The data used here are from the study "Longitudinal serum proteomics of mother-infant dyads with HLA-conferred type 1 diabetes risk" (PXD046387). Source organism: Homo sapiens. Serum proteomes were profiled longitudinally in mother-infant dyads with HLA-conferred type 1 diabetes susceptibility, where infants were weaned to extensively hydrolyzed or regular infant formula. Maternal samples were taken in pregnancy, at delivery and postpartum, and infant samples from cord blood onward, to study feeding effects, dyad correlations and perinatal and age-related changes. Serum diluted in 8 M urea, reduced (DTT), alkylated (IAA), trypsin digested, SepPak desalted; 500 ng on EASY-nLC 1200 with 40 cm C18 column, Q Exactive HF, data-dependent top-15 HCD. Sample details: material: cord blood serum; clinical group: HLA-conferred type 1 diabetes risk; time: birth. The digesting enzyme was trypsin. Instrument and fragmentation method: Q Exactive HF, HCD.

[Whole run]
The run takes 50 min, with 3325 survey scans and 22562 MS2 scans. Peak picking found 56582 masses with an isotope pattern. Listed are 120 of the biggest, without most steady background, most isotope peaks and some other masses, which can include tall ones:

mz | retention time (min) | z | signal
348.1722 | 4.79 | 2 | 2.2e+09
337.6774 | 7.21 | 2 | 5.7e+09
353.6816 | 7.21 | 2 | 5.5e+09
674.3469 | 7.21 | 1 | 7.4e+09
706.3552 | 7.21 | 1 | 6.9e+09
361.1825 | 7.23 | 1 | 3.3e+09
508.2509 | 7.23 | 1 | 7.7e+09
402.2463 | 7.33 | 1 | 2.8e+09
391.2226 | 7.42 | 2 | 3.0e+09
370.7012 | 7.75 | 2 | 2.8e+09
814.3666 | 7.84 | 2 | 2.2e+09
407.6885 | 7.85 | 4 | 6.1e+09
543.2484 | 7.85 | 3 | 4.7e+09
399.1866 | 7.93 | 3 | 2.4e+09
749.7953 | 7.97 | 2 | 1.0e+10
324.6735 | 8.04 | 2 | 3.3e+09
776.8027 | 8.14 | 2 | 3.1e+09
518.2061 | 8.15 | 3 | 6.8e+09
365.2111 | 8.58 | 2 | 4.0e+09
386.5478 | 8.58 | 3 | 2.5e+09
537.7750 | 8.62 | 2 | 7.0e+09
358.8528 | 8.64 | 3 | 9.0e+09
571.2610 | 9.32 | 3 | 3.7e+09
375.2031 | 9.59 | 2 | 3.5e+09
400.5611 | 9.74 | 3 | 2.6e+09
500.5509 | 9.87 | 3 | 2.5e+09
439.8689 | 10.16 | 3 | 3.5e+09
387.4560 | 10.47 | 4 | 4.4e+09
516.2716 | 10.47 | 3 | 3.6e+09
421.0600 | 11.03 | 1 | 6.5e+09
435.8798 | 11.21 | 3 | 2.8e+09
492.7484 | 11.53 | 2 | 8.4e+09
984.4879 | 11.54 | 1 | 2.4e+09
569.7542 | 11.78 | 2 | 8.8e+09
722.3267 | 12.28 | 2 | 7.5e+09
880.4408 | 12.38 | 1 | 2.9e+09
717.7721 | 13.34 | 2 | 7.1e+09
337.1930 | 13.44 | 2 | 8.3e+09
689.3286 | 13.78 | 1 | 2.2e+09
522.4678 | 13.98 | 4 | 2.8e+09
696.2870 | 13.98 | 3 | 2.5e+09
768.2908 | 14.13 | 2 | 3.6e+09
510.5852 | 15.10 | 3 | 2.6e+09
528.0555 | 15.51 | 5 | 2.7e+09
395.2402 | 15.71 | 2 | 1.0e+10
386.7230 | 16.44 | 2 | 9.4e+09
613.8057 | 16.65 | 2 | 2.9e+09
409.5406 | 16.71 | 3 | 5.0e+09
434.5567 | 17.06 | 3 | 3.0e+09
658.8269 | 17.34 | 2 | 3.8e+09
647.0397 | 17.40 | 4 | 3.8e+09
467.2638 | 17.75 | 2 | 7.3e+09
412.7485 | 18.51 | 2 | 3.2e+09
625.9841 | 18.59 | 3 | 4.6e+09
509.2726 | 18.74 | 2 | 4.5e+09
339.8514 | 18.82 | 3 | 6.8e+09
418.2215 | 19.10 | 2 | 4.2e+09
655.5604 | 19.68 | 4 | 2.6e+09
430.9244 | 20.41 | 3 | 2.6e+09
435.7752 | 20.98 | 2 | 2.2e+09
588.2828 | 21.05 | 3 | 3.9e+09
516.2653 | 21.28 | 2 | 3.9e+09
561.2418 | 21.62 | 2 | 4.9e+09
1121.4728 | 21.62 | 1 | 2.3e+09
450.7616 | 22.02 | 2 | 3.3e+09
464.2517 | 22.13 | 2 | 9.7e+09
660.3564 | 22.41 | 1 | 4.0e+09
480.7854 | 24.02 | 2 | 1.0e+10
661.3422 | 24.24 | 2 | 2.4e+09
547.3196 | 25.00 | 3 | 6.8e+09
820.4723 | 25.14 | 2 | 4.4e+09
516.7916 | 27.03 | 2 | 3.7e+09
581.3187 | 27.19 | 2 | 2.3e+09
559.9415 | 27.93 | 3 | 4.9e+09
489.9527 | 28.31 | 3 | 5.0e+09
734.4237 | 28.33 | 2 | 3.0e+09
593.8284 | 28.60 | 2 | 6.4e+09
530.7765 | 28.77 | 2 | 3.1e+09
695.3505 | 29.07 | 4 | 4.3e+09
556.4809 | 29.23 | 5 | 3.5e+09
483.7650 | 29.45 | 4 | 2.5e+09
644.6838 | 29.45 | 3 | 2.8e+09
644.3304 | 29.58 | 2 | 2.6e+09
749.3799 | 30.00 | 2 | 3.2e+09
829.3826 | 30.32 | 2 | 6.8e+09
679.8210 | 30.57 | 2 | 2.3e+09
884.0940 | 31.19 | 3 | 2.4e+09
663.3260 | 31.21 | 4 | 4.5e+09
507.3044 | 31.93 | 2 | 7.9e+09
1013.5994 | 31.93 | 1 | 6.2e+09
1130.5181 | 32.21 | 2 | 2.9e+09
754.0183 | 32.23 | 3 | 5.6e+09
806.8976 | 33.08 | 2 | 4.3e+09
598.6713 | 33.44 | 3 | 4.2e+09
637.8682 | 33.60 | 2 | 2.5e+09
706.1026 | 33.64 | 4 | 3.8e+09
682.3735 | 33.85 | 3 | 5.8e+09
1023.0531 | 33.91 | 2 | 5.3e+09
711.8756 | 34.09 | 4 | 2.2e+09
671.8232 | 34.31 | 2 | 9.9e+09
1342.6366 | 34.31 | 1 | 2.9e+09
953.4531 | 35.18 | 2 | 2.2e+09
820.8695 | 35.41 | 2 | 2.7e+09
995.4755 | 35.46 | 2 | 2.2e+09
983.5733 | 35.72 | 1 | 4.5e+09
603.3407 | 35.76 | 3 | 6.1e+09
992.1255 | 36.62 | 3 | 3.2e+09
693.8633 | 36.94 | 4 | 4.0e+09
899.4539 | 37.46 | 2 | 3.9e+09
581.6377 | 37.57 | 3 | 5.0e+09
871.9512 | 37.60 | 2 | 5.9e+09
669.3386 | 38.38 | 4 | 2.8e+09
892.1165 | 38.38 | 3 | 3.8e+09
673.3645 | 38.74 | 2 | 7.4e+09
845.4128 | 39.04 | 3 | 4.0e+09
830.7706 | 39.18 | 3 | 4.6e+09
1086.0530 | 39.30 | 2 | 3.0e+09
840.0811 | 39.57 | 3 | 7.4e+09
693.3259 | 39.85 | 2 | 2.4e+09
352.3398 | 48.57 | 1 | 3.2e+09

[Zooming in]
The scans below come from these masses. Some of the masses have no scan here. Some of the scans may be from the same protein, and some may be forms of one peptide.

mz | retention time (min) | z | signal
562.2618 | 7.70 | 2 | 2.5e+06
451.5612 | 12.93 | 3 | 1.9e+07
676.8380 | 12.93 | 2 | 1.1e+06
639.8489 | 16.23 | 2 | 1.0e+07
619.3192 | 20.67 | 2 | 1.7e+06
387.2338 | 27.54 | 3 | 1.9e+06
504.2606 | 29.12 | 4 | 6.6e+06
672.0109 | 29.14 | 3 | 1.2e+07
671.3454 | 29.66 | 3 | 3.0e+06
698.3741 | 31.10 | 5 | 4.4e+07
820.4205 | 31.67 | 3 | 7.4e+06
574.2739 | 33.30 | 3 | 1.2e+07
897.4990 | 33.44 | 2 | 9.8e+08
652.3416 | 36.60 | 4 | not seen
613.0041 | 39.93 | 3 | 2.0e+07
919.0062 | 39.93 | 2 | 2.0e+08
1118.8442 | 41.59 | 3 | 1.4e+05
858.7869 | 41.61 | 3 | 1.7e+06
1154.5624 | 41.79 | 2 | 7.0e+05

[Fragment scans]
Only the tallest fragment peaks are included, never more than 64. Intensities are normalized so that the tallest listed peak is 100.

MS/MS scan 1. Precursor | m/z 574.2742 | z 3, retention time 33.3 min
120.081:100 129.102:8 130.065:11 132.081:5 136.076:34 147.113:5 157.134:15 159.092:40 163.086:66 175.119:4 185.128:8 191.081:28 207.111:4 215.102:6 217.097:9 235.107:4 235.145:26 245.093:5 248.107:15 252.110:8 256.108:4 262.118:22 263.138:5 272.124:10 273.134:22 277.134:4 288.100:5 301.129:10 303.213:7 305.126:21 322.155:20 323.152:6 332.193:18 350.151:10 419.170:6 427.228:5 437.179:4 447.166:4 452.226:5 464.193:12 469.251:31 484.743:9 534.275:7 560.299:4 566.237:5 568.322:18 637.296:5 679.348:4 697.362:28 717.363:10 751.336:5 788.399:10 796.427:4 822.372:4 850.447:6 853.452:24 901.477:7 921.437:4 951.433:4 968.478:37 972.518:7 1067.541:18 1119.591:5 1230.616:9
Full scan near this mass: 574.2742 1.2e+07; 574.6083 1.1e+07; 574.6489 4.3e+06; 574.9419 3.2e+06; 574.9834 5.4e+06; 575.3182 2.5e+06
Annotated peaks: imm F (120.08), a1 (163.09), imm W (159.09), y9 (968.48), imm Y (136.08), y4 (469.25), b1 (191.08), y6 (697.36), YV-CO internal (235.15), y8 (853.45), NW-CO internal (273.13), b2 (305.13), WY-CO internal (322.16), y3 (332.19), y10 (1067.54), y5 (568.32), NWY internal (464.19), VDG internal (272.12), WY internal (350.15), NW internal (301.13), y9++ (484.74), y11 (1230.62), y1-H2O (129.10), HN internal (252.11), y10++ (534.28), VD internal (215.10), b2-NH3 (288.10), YV internal (263.14), y4-NH3 (452.23), y8++ (427.23), y1 (147.11), y7 (796.43), y6-H2O (679.35)
What it could be:
- (carb)-FNWYVDGVEVHNAK - medium
From: Immunoglobulin gamma-1 heavy chain (P0DOX5) (or a close relative), if the peptide is right

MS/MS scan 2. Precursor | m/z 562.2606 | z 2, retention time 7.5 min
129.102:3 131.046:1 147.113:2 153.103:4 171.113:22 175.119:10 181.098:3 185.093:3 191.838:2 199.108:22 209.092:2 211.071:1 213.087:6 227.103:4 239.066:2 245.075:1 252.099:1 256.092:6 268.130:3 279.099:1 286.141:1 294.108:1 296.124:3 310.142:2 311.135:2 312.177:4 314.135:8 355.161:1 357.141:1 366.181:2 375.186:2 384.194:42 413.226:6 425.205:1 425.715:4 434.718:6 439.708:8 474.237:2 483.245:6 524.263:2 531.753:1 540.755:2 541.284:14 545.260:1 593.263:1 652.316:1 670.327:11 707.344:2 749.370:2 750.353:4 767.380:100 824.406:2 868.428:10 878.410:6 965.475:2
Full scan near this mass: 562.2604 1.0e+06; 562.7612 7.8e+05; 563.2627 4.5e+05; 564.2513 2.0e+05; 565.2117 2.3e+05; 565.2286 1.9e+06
Annotated peaks: y6 (767.38), y6++ (384.19), PT internal (199.11), PT-CO internal (171.11), y4 (541.28), y5 (670.33), y7 (868.43), y1 (175.12), y7++ (434.72), y8++ (483.25), y3 (413.23), b2 (256.09), y7-H2O++ (425.72), PE internal (227.10), y6-NH3 (750.35), y2 (312.18), PT-H2O internal (181.10), y8-H2O++ (474.24), y6-H2O (749.37), y6-H2O++ (375.19), y8 (965.48), PE-H2O internal (209.09), y4-NH3 (524.26), PEQ internal (355.16), a1 (131.05), y5-H2O (652.32), b3 (357.14), PTPE internal (425.21)
What it could be:
- (carb)-DPTPEQTHR - fairly high
From: Alpha-2-antiplasmin (SERPINF2, P08697)

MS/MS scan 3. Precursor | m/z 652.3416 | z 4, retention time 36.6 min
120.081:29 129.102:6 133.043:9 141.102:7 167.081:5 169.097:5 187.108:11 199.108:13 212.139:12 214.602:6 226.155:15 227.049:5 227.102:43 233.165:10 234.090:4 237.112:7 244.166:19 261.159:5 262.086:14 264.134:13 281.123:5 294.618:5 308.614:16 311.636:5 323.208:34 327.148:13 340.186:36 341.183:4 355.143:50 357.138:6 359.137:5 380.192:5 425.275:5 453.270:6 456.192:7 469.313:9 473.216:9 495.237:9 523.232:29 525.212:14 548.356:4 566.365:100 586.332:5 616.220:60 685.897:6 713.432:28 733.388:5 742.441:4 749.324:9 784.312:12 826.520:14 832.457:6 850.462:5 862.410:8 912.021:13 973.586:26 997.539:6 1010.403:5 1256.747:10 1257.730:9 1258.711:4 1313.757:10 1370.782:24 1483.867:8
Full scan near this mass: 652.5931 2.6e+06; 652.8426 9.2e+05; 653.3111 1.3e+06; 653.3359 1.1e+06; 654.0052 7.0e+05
Annotated peaks: y5 (566.37), b5 (616.22), C(cam)PP internal (355.14), PE internal (227.10), PEL internal (340.19), PPK internal (323.21), imm F (120.08), PPC(cam)PA internal (523.23), y6 (713.43), y8 (973.59), y13 (1370.78), y2 (244.17), y2-H2O (226.16), b2 (262.09), y7 (826.52), y17++ (912.02), PE-CO internal (199.11), b7 (784.31), SV internal (187.11), y11 (1256.75), FL-CO internal (233.17), y12 (1313.76), y4 (469.31), imm C(cam) (133.04), y14 (1483.87), b4 (456.19), PA-CO internal (141.10), y1-H2O (129.10), PELL internal (453.27), y13++ (685.90), PA internal (169.10), FL internal (261.16), b9 (1010.40), b3 (359.14), a2 (234.09), y14++ (742.44), GPSV internal (341.18)
What it could be:
- TC(cam)PPC(cam)PAPELLGGPSVFLFPPKPK - high
From: Immunoglobulin gamma-1 heavy chain (P0DOX5) (or a close relative)

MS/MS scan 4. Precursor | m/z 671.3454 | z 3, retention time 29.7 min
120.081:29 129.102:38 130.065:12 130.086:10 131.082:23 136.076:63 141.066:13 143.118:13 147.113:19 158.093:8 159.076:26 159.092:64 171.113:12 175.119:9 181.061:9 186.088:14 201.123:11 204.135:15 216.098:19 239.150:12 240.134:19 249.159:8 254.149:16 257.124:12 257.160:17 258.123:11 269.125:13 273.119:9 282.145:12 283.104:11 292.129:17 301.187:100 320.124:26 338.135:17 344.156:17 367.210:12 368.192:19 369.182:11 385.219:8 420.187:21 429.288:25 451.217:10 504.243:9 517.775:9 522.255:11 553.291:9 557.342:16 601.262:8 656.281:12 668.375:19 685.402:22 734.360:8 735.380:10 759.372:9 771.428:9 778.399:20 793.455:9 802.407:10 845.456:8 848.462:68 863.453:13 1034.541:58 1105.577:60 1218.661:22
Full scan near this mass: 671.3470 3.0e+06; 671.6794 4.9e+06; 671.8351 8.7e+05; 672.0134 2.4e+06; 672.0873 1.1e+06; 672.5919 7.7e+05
Annotated peaks: y3 (301.19), y7 (848.46), imm W (159.09), imm Y (136.08), y9 (1105.58), y8 (1034.54), y1-H2O (129.10), b2 (159.08), SSY-H2O internal (320.12), a2 (131.08), y10 (1218.66), y6 (685.40), YQQ internal (420.19), y13++ (778.40), SQ internal (216.10), y6-NH3 (668.38), y1 (147.11), SSY internal (338.14), b4 (344.16), QK internal (257.16), YQ internal (292.13), y5 (557.34), y2 (204.14), QG internal (186.09), GI-CO internal (143.12), b2-H2O (141.07), y15++ (863.45), b3-H2O (269.13), GI internal (171.11), QQ internal (257.12), IS internal (201.12), AW internal (258.12), ISSY internal (451.22), y1-NH3 (130.09), y8++ (517.78), y9++ (553.29), SQG internal (273.12), QG-CO internal (158.09), QQK internal (385.22)
What it could be:
- ASQGISSYLAWYQQKPGK - high
From: Immunoglobulin kappa variable 1-8 (IGKV1-8, A0A0C4DH67) (or a close relative)

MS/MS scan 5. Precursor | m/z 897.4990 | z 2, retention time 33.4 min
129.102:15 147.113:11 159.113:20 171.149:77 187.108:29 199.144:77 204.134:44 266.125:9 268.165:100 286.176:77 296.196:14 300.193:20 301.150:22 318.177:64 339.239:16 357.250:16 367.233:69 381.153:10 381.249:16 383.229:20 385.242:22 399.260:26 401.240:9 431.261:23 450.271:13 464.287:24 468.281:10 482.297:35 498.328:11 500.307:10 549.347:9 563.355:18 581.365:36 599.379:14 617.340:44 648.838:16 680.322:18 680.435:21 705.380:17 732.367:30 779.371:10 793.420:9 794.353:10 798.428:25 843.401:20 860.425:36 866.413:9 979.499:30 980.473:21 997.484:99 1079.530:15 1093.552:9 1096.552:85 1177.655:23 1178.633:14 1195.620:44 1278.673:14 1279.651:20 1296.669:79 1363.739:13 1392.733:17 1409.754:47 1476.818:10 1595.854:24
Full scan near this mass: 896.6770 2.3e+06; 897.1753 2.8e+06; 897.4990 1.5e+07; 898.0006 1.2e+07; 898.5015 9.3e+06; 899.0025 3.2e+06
Annotated peaks: b3-H2O (268.17), y8 (997.48), y9 (1096.55), y11 (1296.67), a2 (171.15), b3 (286.18), b2 (199.14), b4-H2O (367.23), y3 (318.18), y12 (1409.75), y10 (1195.62), y5 (617.34), y2 (204.13), b6-H2O (581.37), y7 (860.43), y6 (732.37), y2-NH3 (187.11), VSVL internal (399.26), y14++ (798.43), y14 (1595.85), y4 (431.26), b11 (1177.66), y3-NH3 (301.15), b4 (385.24), b7-H2O (680.44), y11-NH3 (1279.65), SVL internal (300.19), y7-NH3 (843.40), y12-NH3 (1392.73), y12++ (705.38), y11++ (648.84), a4 (357.25), y1-H2O (129.10), y9-NH3 (1079.53), b6 (599.38), b12 (1363.74), y1 (147.11), b5 (498.33), b13 (1476.82), HQD internal (381.15), SVLT internal (401.24), HQ internal (266.13)
What it could be:
- VVSVLTVVHQDWLNGK - high
From: Immunoglobulin heavy constant gamma 2 (IGHG2, P01859)

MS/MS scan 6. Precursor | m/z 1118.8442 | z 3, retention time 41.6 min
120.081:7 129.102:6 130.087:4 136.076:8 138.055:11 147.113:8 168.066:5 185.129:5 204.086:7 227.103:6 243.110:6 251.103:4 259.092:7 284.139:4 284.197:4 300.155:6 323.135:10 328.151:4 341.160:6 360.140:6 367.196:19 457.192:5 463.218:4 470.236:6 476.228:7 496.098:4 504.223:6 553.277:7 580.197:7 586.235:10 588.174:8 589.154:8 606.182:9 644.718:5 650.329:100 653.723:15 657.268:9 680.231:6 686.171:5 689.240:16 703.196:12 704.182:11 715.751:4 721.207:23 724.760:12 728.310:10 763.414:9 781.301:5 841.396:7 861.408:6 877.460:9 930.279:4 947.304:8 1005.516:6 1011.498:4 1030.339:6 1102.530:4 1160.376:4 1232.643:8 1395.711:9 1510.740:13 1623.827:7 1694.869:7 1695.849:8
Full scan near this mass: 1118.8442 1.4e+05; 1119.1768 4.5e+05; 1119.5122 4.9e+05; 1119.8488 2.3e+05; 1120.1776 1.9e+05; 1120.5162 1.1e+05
Annotated peaks: y5 (650.33), b6 (721.21), y3 (367.20), y12 (1510.74), b6-H2O (703.20), b6-NH3 (704.18), PETEE internal (586.24), b3-NH3 (323.14), b5 (606.18), y6 (763.41), y7 (877.46), PETEEA internal (657.27), y11 (1395.71), b5-NH3 (589.15), y10 (1232.64), y1 (147.11), imm Y (136.08), b8 (947.30), b5-H2O (588.17), y13 (1623.83), y14 (1694.87), y4 (553.28), EE internal (259.09), AID internal (300.16), INQN internal (470.24), PWG internal (341.16), b9-H2O (1030.34), y1-H2O (129.10), PWGY internal (504.22), ETE internal (360.14), y8 (1005.52), PE internal (227.10), NQ internal (243.11), PETE internal (457.19), AL internal (185.13), AIDY internal (463.22), NC(triox)DD internal (496.10), ALV internal (284.20), y9-NH3 (1102.53), b8-NH3 (930.28), y1-NH3 (130.09), PET internal (328.15), PW internal (284.14), b10-NH3 (1160.38)
What it could be:
- QPNC(triox)DDPETEEAALVAIDYINQNLPWGYK - fairly high
From: Alpha-2-HS-glycoprotein (AHSG, P02765)

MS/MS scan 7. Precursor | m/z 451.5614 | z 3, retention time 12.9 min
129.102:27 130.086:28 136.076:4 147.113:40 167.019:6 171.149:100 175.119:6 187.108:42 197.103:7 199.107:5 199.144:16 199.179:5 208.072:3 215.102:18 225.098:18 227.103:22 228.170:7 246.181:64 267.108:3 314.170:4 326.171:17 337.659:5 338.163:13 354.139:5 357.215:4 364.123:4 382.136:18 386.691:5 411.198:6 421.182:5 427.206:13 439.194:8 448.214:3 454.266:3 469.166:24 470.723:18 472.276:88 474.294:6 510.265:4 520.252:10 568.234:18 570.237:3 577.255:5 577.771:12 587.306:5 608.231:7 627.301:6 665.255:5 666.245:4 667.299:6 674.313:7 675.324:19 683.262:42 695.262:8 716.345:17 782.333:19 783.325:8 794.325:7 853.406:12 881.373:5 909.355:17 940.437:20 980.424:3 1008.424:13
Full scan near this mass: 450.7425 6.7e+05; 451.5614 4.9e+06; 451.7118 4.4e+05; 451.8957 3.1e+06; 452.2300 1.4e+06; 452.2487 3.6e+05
Annotated peaks: a2 (171.15), y4 (472.28), y2 (246.18), VS internal (187.11), y1 (147.11), y1-NH3 (130.09), y1-H2O (129.10), SHED internal (469.17), PE internal (227.10), y8 (940.44), HED internal (382.14), y8++ (470.72), VD internal (215.10), SH internal (225.10), PEV internal (326.17), y6 (716.35), b2 (199.14), y7++ (427.21), y10++ (577.77), y7 (853.41), y9++ (520.25), DVSH internal (439.19), y2-H2O (228.17), SH-CO internal (197.10), y11++ (627.30), SHE internal (354.14), PE-CO internal (199.11), y5 (587.31), HED-H2O internal (364.12), b3 (314.17), y3-H2O (357.22), y4-H2O (454.27), HE internal (267.11)
What it could be:
- VVDVSHEDPEVK - high
From: Immunoglobulin gamma-1 heavy chain (P0DOX5) (or a close relative)

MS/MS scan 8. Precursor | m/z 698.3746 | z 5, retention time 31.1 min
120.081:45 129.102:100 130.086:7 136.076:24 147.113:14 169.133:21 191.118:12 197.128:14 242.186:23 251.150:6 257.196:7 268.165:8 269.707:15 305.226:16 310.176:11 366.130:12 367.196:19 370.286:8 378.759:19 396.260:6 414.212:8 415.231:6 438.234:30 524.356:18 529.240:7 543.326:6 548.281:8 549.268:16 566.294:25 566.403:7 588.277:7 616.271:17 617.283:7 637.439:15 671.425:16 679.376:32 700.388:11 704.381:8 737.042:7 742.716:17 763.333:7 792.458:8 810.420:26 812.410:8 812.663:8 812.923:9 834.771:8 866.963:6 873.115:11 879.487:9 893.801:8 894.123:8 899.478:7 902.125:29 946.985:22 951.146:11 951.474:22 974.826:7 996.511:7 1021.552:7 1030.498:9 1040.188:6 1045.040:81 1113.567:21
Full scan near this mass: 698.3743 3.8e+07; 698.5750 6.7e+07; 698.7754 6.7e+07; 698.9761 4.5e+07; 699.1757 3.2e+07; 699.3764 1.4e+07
Annotated peaks: y1-H2O (129.10), y19++ (1045.04), imm F (120.08), y6 (679.38), y4 (438.23), y24+++ (902.13), y15++ (810.42), y5 (566.29), imm Y (136.08), b2 (242.19), y25+++ iso1 (951.47), y17++ (946.99), PV-CO internal (169.13), y20++ (1113.57), y3 (367.20), y20+++ (742.72), y5-NH3 (549.27), b6 (637.44), PV internal (197.13), y1 (147.11), SDY internal (366.13), y25+++ (951.15), y2 (310.18), y23+++ (873.12), b12++ (700.39), y8 (879.49), PVA internal (268.17), y22+++ (834.77), b3 (370.29), y7 (792.46), YIH internal (414.21), y13++ (704.38), b5 (566.40), y26+++ (974.83), y1-NH3 (130.09), y18++ (996.51), KK internal (257.20), b24+++ (899.48), DYIH internal (529.24), y10 (1021.55), PVAF internal (415.23), IH internal (251.15), y28+++ (1040.19), y16++ (866.96), KPVA internal (396.26)
What it could be:
- LKKPVAFSDYIHPVC(cam)LPDRETAASLLQAGYK - high
From: Prothrombin (F2, P00734)

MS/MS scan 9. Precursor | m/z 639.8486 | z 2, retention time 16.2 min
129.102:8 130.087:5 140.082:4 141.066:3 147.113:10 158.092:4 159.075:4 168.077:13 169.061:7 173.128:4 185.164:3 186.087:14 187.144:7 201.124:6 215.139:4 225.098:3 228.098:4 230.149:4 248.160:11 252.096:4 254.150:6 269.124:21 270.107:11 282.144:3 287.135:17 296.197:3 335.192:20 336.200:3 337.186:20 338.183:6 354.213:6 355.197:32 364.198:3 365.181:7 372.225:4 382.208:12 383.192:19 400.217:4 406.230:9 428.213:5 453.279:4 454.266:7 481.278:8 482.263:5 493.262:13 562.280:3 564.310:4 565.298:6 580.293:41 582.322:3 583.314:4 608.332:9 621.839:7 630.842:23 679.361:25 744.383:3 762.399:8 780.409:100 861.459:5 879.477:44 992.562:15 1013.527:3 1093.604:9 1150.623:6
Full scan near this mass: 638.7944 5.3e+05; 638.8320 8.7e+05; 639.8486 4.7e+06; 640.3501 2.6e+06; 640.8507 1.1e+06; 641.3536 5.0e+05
Annotated peaks: y8 (780.41), y9 (879.48), y6 (580.29), y7 (679.36), precursor-H2O++ (630.84), b3-H2O (269.12), y3 (335.19), b4-NH3 (383.19), b3 (287.14), y10 (992.56), b2 (186.09), b2-H2O (168.08), y5 (493.26), b4-H2O (382.21), y2 (248.16), b3-NH3 (270.11), y1 (147.11), y11 (1093.60), y4 (406.23), y8-H2O (762.40), y1-H2O (129.10), b5-H2O (481.28), TL-CO internal (187.14), b2-NH3 (169.06), VT internal (201.12), y12 (1150.62), b5-NH3 (482.26), y1-NH3 (130.09), y9-H2O (861.46), b4 (400.22), a2 (158.09), a4 (372.23), VT-CO internal (173.13), y2-H2O (230.15), GT internal (159.08), TL internal (215.14), b6-NH3 (583.31), y6-H2O (562.28), b6-H2O (582.32), b11-H2O (1013.53), GT-H2O internal (141.07)
What it could be:
- QGTLVTVSSASTK - high
From: Immunoglobulin gamma-1 heavy chain (P0DOX5)

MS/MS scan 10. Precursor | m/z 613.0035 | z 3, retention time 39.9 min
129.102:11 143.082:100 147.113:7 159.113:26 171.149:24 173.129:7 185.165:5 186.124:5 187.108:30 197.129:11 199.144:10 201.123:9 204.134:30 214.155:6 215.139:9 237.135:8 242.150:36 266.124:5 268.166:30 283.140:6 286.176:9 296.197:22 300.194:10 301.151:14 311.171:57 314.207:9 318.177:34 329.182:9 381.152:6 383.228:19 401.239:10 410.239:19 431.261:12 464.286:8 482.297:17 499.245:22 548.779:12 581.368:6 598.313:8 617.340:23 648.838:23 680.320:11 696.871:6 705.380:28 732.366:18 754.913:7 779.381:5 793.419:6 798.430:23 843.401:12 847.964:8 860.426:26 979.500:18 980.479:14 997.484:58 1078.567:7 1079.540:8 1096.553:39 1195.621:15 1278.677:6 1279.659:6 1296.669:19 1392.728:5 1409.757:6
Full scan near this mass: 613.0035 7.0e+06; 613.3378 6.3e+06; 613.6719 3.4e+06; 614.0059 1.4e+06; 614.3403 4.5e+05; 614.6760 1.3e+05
Compared with scan 5, this peptide measures about 43.01 Da heavier. The peaks in common include that scan's y8, y9, y10, y11, y11++, y12, y12++ and y14++. Shifted by that mass: scan 5's b2 to 242.15, b3 to 329.18.
Annotated peaks: b1 (143.08), y8 (997.48), b3-H2O (311.17), y9 (1096.55), b2 (242.15), y3 (318.18), VSV-H2O internal (268.17), y2-NH3 (187.11), y2 (204.13), y12++ (705.38), y7 (860.43), VV-CO internal (171.15), y5 (617.34), y14++ (798.43), y11++ (648.84), VLT-H2O internal (296.20), y8++ (499.25), y11 (1296.67), b4-H2O (410.24), y6 (732.37), y10 (1195.62), y3-NH3 (301.15), y4 (431.26), y7-NH3 (843.40), y9++ (548.78), LT-H2O internal (197.13), y1-H2O (129.10), SVL internal (300.19), VV internal (199.14), SVLT internal (401.24), LT internal (215.14), b3 (329.18), VSV internal (286.18), VLT internal (314.21), TV internal (201.12), y15++ (847.96), y10++ (598.31), VH internal (237.14), y1 (147.11), TV-CO internal (173.13), y13++ (754.91), y12-NH3++ (696.87), HQD internal (381.15), a2 (214.16), y12 (1409.76), y2-H2O (186.12), y12-NH3 (1392.73), HQ internal (266.12)
What it could be:
- (carb)-VVSVLTVVHQDWLNGK - fairly high
From: Immunoglobulin heavy constant gamma 2 (IGHG2, P01859)

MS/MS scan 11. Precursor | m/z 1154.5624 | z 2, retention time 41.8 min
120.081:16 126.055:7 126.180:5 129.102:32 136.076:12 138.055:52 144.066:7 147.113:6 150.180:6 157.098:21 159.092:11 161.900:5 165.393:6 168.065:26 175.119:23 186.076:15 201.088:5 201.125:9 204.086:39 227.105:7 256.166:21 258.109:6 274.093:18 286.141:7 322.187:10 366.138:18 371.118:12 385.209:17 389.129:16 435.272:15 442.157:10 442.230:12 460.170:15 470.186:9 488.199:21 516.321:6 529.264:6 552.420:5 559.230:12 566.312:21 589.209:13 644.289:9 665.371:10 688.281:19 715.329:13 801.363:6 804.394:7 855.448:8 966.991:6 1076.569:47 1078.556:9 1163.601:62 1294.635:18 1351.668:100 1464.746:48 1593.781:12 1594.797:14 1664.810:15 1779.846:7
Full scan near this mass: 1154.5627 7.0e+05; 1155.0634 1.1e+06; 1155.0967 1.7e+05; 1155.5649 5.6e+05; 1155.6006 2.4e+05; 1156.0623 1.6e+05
Annotated peaks: y11 (1351.67), y9 (1163.60), y12 (1464.75), y8 (1076.57), a1 (129.10), y1 (175.12), b1 (157.10), b2 (256.17), y4 (566.31), y10 (1294.64), b3 (385.21), imm F (120.08), EGSD internal (389.13), y14 (1664.81), y3 (435.27), y13 iso1 (1594.80), b7 (715.33), y13 (1593.78), b4 (442.23), imm W (159.09), y5 (665.37), y2 (322.19), b6 (644.29), VEG internal (286.14), y15 (1779.85), b5 (529.26), AE internal (201.09)
What it could be:
- (carb)-IVEGSDAEIGMSPWQVMLFR - fairly high
From: Prothrombin (F2, P00734)

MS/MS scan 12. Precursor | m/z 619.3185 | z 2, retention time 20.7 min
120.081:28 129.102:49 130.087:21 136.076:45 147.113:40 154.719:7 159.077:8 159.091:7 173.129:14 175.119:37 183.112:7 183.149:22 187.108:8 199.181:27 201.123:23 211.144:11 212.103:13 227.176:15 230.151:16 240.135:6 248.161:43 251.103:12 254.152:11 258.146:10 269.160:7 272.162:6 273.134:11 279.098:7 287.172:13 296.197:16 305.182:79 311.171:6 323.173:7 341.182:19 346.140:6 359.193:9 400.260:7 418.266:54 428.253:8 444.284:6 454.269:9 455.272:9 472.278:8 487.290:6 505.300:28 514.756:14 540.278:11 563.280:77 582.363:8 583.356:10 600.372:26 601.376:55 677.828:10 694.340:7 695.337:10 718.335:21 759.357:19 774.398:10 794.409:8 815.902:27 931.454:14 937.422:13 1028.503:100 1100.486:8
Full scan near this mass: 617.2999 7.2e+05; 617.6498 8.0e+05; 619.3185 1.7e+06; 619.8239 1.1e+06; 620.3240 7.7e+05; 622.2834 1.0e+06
Annotated peaks: none
What it could be: unknown

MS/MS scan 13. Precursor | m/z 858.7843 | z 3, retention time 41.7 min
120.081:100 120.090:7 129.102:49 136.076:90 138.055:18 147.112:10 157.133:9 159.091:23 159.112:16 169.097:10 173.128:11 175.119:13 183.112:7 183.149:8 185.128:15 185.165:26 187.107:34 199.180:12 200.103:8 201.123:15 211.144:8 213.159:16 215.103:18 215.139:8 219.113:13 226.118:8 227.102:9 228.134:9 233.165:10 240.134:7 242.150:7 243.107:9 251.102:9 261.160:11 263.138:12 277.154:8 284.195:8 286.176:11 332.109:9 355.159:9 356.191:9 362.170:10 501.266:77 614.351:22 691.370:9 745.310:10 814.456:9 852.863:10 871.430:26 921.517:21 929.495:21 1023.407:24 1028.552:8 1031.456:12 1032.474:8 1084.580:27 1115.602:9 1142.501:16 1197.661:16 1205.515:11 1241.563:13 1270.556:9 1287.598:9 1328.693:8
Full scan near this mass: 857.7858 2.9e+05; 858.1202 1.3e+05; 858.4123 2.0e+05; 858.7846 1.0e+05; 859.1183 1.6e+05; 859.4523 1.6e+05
Annotated peaks: imm Y (136.08), y5 (501.27), y1-H2O (129.10), b10 (1084.58), y6 (614.35), y9 (929.50), b9 (921.52), b11 (1197.66), y1 (147.11), y11 (1115.60), PAGE internal (355.16), y8 (814.46), b12 (1328.69), PAG internal (226.12), y10 (1028.55), b2 (211.14), a2 (183.15), IAG internal (242.15)
What it could be:
- LPQPLIAGMYLMMSVDTVIPAGEK - high
From: Peptidyl-glycine alpha-amidating monooxygenase (PAM, P19021)

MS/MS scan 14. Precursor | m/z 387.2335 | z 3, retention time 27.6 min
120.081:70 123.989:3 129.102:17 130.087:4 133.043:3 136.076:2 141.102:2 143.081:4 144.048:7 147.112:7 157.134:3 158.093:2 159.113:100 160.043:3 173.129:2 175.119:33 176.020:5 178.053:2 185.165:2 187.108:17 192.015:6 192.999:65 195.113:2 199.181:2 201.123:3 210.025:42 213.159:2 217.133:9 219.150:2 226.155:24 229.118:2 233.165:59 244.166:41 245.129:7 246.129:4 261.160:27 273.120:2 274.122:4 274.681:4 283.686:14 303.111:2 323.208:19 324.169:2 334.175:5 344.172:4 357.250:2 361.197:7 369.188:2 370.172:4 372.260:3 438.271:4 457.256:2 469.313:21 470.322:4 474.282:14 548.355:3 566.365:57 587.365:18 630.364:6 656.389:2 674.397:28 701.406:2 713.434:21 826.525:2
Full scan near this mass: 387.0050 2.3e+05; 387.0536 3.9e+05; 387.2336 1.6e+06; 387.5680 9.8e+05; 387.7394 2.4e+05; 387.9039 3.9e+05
Relative to scan 3, this peptide measures about 1446.66 Da lighter. Recurring here: that scan's y2, y4, y5, y6 and y7.
Annotated peaks: a2 (159.11), imm F (120.08), FL-CO internal (233.17), y5 (566.37), y2 (244.17), FL internal (261.16), y2-H2O (226.16), y6 (713.43), y4 (469.31), PPK internal (323.21), b2 (187.11), y1-H2O (129.10), y5++ (283.69), FP-CO internal (217.13), FP internal (245.13), y1 (147.11), b3 (334.18), y1-NH3 (130.09), y3 (372.26), PP internal (195.11), y7 (826.53)
What it could be:
- SVFLFPPKPK - medium
- SVFIFPPKPK - very low
Mass alone cannot separate the I and L versions.
From: Immunoglobulin gamma-1 heavy chain (P0DOX5) (or a close relative)

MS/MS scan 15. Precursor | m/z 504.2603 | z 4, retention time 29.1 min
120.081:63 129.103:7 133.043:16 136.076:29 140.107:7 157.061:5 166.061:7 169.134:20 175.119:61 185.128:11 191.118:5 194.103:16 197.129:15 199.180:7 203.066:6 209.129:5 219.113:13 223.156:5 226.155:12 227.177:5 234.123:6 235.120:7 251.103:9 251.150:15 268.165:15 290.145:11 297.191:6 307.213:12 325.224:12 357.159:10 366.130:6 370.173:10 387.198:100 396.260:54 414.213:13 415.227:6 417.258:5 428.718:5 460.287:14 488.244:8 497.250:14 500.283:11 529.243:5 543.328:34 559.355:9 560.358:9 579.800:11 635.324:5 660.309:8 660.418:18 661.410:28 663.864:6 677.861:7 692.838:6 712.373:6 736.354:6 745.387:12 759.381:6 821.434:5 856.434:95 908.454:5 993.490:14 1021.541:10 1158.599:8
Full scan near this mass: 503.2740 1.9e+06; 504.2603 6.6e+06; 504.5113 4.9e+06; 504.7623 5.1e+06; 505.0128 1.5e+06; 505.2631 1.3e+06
Annotated peaks: y3 (387.20), y7 (856.43), imm F (120.08), y1 (175.12), b4 (396.26), b5 (543.33), imm Y (136.08), PV-CO internal (169.13), y3++ (194.10), imm C(cam) (133.04), IH internal (251.15), PV internal (197.13), PVA internal (268.17), y8++ (497.25), y8 (993.49), YIH internal (414.21), AF internal (219.11), b7 (745.39), b3-H2O (307.21), b3 (325.22), b2 (226.16), y4 (500.28), y2 (290.15), b10++ (579.80), b9 (1021.54), PVC(cam) internal (357.16), y3-NH3 (370.17), y8-H2O++ (488.24), y5 (660.31), b10 (1158.60), b12++ (677.86), HP internal (235.12), y11++ (692.84), y6 (759.38), SD internal (203.07), SDY internal (366.13), y12++ (736.35), y7++ (428.72), y10++ (635.32), b2-NH3 (209.13), AF-CO internal (191.12), DYIH internal (529.24), b8 (908.45), IH-CO internal (223.16)
What it could be:
- KPVAFSDYIHPVC(cam)LPDR - high
From: Prothrombin (F2, P00734)

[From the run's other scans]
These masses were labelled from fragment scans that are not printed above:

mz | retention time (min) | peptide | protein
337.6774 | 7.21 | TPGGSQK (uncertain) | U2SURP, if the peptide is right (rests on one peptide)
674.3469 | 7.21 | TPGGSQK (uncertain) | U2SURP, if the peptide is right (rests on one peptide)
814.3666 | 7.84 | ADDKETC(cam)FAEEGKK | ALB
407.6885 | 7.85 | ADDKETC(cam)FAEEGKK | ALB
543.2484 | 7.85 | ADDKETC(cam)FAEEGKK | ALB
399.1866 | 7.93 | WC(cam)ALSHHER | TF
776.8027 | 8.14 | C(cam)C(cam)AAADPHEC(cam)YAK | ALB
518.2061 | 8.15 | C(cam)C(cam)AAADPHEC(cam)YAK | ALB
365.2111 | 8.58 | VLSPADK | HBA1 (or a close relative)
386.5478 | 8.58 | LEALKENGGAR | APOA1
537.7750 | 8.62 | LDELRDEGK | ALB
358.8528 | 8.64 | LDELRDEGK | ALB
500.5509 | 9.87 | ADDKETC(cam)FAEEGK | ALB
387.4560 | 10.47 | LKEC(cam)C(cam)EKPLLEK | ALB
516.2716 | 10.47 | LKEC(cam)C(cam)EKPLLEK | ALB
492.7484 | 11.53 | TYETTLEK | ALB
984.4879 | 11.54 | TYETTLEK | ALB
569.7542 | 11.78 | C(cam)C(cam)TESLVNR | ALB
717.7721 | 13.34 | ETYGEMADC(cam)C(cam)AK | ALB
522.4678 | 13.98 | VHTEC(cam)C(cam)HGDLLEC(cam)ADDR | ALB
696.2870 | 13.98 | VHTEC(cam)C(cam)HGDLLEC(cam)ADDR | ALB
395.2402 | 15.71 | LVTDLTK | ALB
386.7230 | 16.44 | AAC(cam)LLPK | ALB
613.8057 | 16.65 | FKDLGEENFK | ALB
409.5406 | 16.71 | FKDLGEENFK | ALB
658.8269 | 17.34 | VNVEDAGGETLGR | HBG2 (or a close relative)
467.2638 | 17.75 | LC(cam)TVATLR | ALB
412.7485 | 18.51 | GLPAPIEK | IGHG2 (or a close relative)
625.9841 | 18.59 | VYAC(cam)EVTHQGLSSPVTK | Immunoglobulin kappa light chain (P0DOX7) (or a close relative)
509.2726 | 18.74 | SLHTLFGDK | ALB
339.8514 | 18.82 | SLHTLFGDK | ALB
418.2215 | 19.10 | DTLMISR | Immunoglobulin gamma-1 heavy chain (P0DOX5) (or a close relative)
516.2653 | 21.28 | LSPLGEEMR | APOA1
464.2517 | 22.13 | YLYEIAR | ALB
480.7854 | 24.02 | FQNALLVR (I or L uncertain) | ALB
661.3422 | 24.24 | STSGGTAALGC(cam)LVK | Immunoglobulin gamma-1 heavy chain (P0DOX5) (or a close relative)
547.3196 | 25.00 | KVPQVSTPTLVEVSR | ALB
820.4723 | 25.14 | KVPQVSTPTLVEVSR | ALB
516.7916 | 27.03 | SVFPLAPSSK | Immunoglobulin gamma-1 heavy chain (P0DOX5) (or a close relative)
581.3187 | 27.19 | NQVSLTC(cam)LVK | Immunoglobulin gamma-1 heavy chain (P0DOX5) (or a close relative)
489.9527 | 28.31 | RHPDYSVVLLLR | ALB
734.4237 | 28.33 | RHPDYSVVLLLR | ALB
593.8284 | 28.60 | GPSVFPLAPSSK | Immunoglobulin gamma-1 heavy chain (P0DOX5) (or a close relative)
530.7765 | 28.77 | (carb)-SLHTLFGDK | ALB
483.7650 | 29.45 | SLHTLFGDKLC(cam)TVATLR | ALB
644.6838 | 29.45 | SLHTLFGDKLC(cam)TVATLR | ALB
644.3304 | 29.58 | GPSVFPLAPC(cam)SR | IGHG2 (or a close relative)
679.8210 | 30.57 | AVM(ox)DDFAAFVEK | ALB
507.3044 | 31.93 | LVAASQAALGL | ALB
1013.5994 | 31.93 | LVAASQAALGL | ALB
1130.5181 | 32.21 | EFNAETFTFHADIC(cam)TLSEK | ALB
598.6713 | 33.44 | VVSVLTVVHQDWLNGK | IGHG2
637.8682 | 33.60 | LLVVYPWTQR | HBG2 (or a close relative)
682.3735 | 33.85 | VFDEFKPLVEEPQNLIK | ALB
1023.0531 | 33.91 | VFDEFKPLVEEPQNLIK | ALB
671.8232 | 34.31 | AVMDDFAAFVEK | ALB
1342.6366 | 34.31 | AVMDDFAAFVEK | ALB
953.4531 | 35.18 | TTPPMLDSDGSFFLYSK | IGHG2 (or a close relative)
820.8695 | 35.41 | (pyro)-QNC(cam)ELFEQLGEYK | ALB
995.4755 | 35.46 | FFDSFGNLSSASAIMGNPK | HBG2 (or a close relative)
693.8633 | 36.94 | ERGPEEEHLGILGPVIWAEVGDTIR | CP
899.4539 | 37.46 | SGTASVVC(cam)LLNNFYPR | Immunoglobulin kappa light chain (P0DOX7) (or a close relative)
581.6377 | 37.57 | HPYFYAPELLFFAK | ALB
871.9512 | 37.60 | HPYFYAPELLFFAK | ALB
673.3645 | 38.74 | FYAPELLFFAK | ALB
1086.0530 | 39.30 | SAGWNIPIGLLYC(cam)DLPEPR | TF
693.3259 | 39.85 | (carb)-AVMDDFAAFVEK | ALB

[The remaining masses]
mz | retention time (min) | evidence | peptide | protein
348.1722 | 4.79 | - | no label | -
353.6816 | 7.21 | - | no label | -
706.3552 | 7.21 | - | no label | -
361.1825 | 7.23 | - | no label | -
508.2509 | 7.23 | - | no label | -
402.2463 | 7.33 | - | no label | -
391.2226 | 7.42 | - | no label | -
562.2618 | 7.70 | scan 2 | (carb)-DPTPEQTHR | SERPINF2
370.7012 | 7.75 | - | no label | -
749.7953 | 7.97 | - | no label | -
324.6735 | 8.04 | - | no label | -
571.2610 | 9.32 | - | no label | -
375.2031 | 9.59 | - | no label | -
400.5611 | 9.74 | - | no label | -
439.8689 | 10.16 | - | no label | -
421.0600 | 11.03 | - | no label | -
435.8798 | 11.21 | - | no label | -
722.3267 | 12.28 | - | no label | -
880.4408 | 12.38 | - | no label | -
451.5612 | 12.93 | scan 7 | VVDVSHEDPEVK | Immunoglobulin gamma-1 heavy chain (P0DOX5) (or a close relative)
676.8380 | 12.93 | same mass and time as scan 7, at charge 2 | VVDVSHEDPEVK | Immunoglobulin gamma-1 heavy chain (P0DOX5) (or a close relative)
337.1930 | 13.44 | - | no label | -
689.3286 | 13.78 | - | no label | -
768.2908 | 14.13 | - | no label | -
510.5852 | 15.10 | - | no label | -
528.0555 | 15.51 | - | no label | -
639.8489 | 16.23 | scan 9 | QGTLVTVSSASTK | Immunoglobulin gamma-1 heavy chain (P0DOX5)
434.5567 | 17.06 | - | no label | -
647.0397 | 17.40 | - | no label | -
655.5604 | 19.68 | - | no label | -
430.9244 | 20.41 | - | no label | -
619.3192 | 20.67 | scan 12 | no label | -
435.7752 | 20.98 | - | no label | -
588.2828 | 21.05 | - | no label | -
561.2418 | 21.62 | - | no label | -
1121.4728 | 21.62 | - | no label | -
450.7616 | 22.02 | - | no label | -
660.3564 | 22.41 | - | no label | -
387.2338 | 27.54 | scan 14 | SVFLFPPKPK (I or L uncertain) | Immunoglobulin gamma-1 heavy chain (P0DOX5) (or a close relative)
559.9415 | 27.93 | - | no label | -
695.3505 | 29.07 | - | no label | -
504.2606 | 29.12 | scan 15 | KPVAFSDYIHPVC(cam)LPDR | F2
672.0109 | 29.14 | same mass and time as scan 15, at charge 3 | KPVAFSDYIHPVC(cam)LPDR | F2
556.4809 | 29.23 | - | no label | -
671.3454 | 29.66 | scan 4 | ASQGISSYLAWYQQKPGK | IGKV1-8 (or a close relative)
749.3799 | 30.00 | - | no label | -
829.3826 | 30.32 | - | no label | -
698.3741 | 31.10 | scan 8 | LKKPVAFSDYIHPVC(cam)LPDRETAASLLQAGYK | F2
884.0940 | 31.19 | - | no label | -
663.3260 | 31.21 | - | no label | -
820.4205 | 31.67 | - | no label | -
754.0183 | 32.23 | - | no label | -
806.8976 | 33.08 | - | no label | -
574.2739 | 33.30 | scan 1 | (carb)-FNWYVDGVEVHNAK (uncertain) | Immunoglobulin gamma-1 heavy chain (P0DOX5) (or a close relative), if the peptide is right
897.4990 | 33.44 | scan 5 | VVSVLTVVHQDWLNGK | IGHG2
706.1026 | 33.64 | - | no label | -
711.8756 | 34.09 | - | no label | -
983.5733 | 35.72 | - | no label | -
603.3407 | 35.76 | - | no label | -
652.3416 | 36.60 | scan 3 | TC(cam)PPC(cam)PAPELLGGPSVFLFPPKPK | Immunoglobulin gamma-1 heavy chain (P0DOX5) (or a close relative)
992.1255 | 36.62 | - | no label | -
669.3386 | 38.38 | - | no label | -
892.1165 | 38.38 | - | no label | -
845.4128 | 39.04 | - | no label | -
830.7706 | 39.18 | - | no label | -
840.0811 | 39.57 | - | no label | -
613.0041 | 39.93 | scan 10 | (carb)-VVSVLTVVHQDWLNGK | IGHG2
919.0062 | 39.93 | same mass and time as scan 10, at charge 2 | (carb)-VVSVLTVVHQDWLNGK | IGHG2
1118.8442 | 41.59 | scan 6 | QPNC(triox)DDPETEEAALVAIDYINQNLPWGYK | AHSG
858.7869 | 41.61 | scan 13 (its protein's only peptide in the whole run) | LPQPLIAGMYLMMSVDTVIPAGEK | PAM (rests on one peptide)
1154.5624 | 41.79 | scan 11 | (carb)-IVEGSDAEIGMSPWQVMLFR | F2
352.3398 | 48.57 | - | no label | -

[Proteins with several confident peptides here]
- Scans 3, 7, 9 and 14: 4 peptides of Immunoglobulin gamma-1 heavy chain (P0DOX5). These scans cover residues 111-123, 227-250 and 265-276 of its 449 residues. 3 of the peptides could also come from a close relative. Scan 1 may belong here too.
- Scans 8, 11 and 15: 3 peptides of Prothrombin (F2, P00734). These scans cover residues 364-383 and 468-498 of its 622 residues.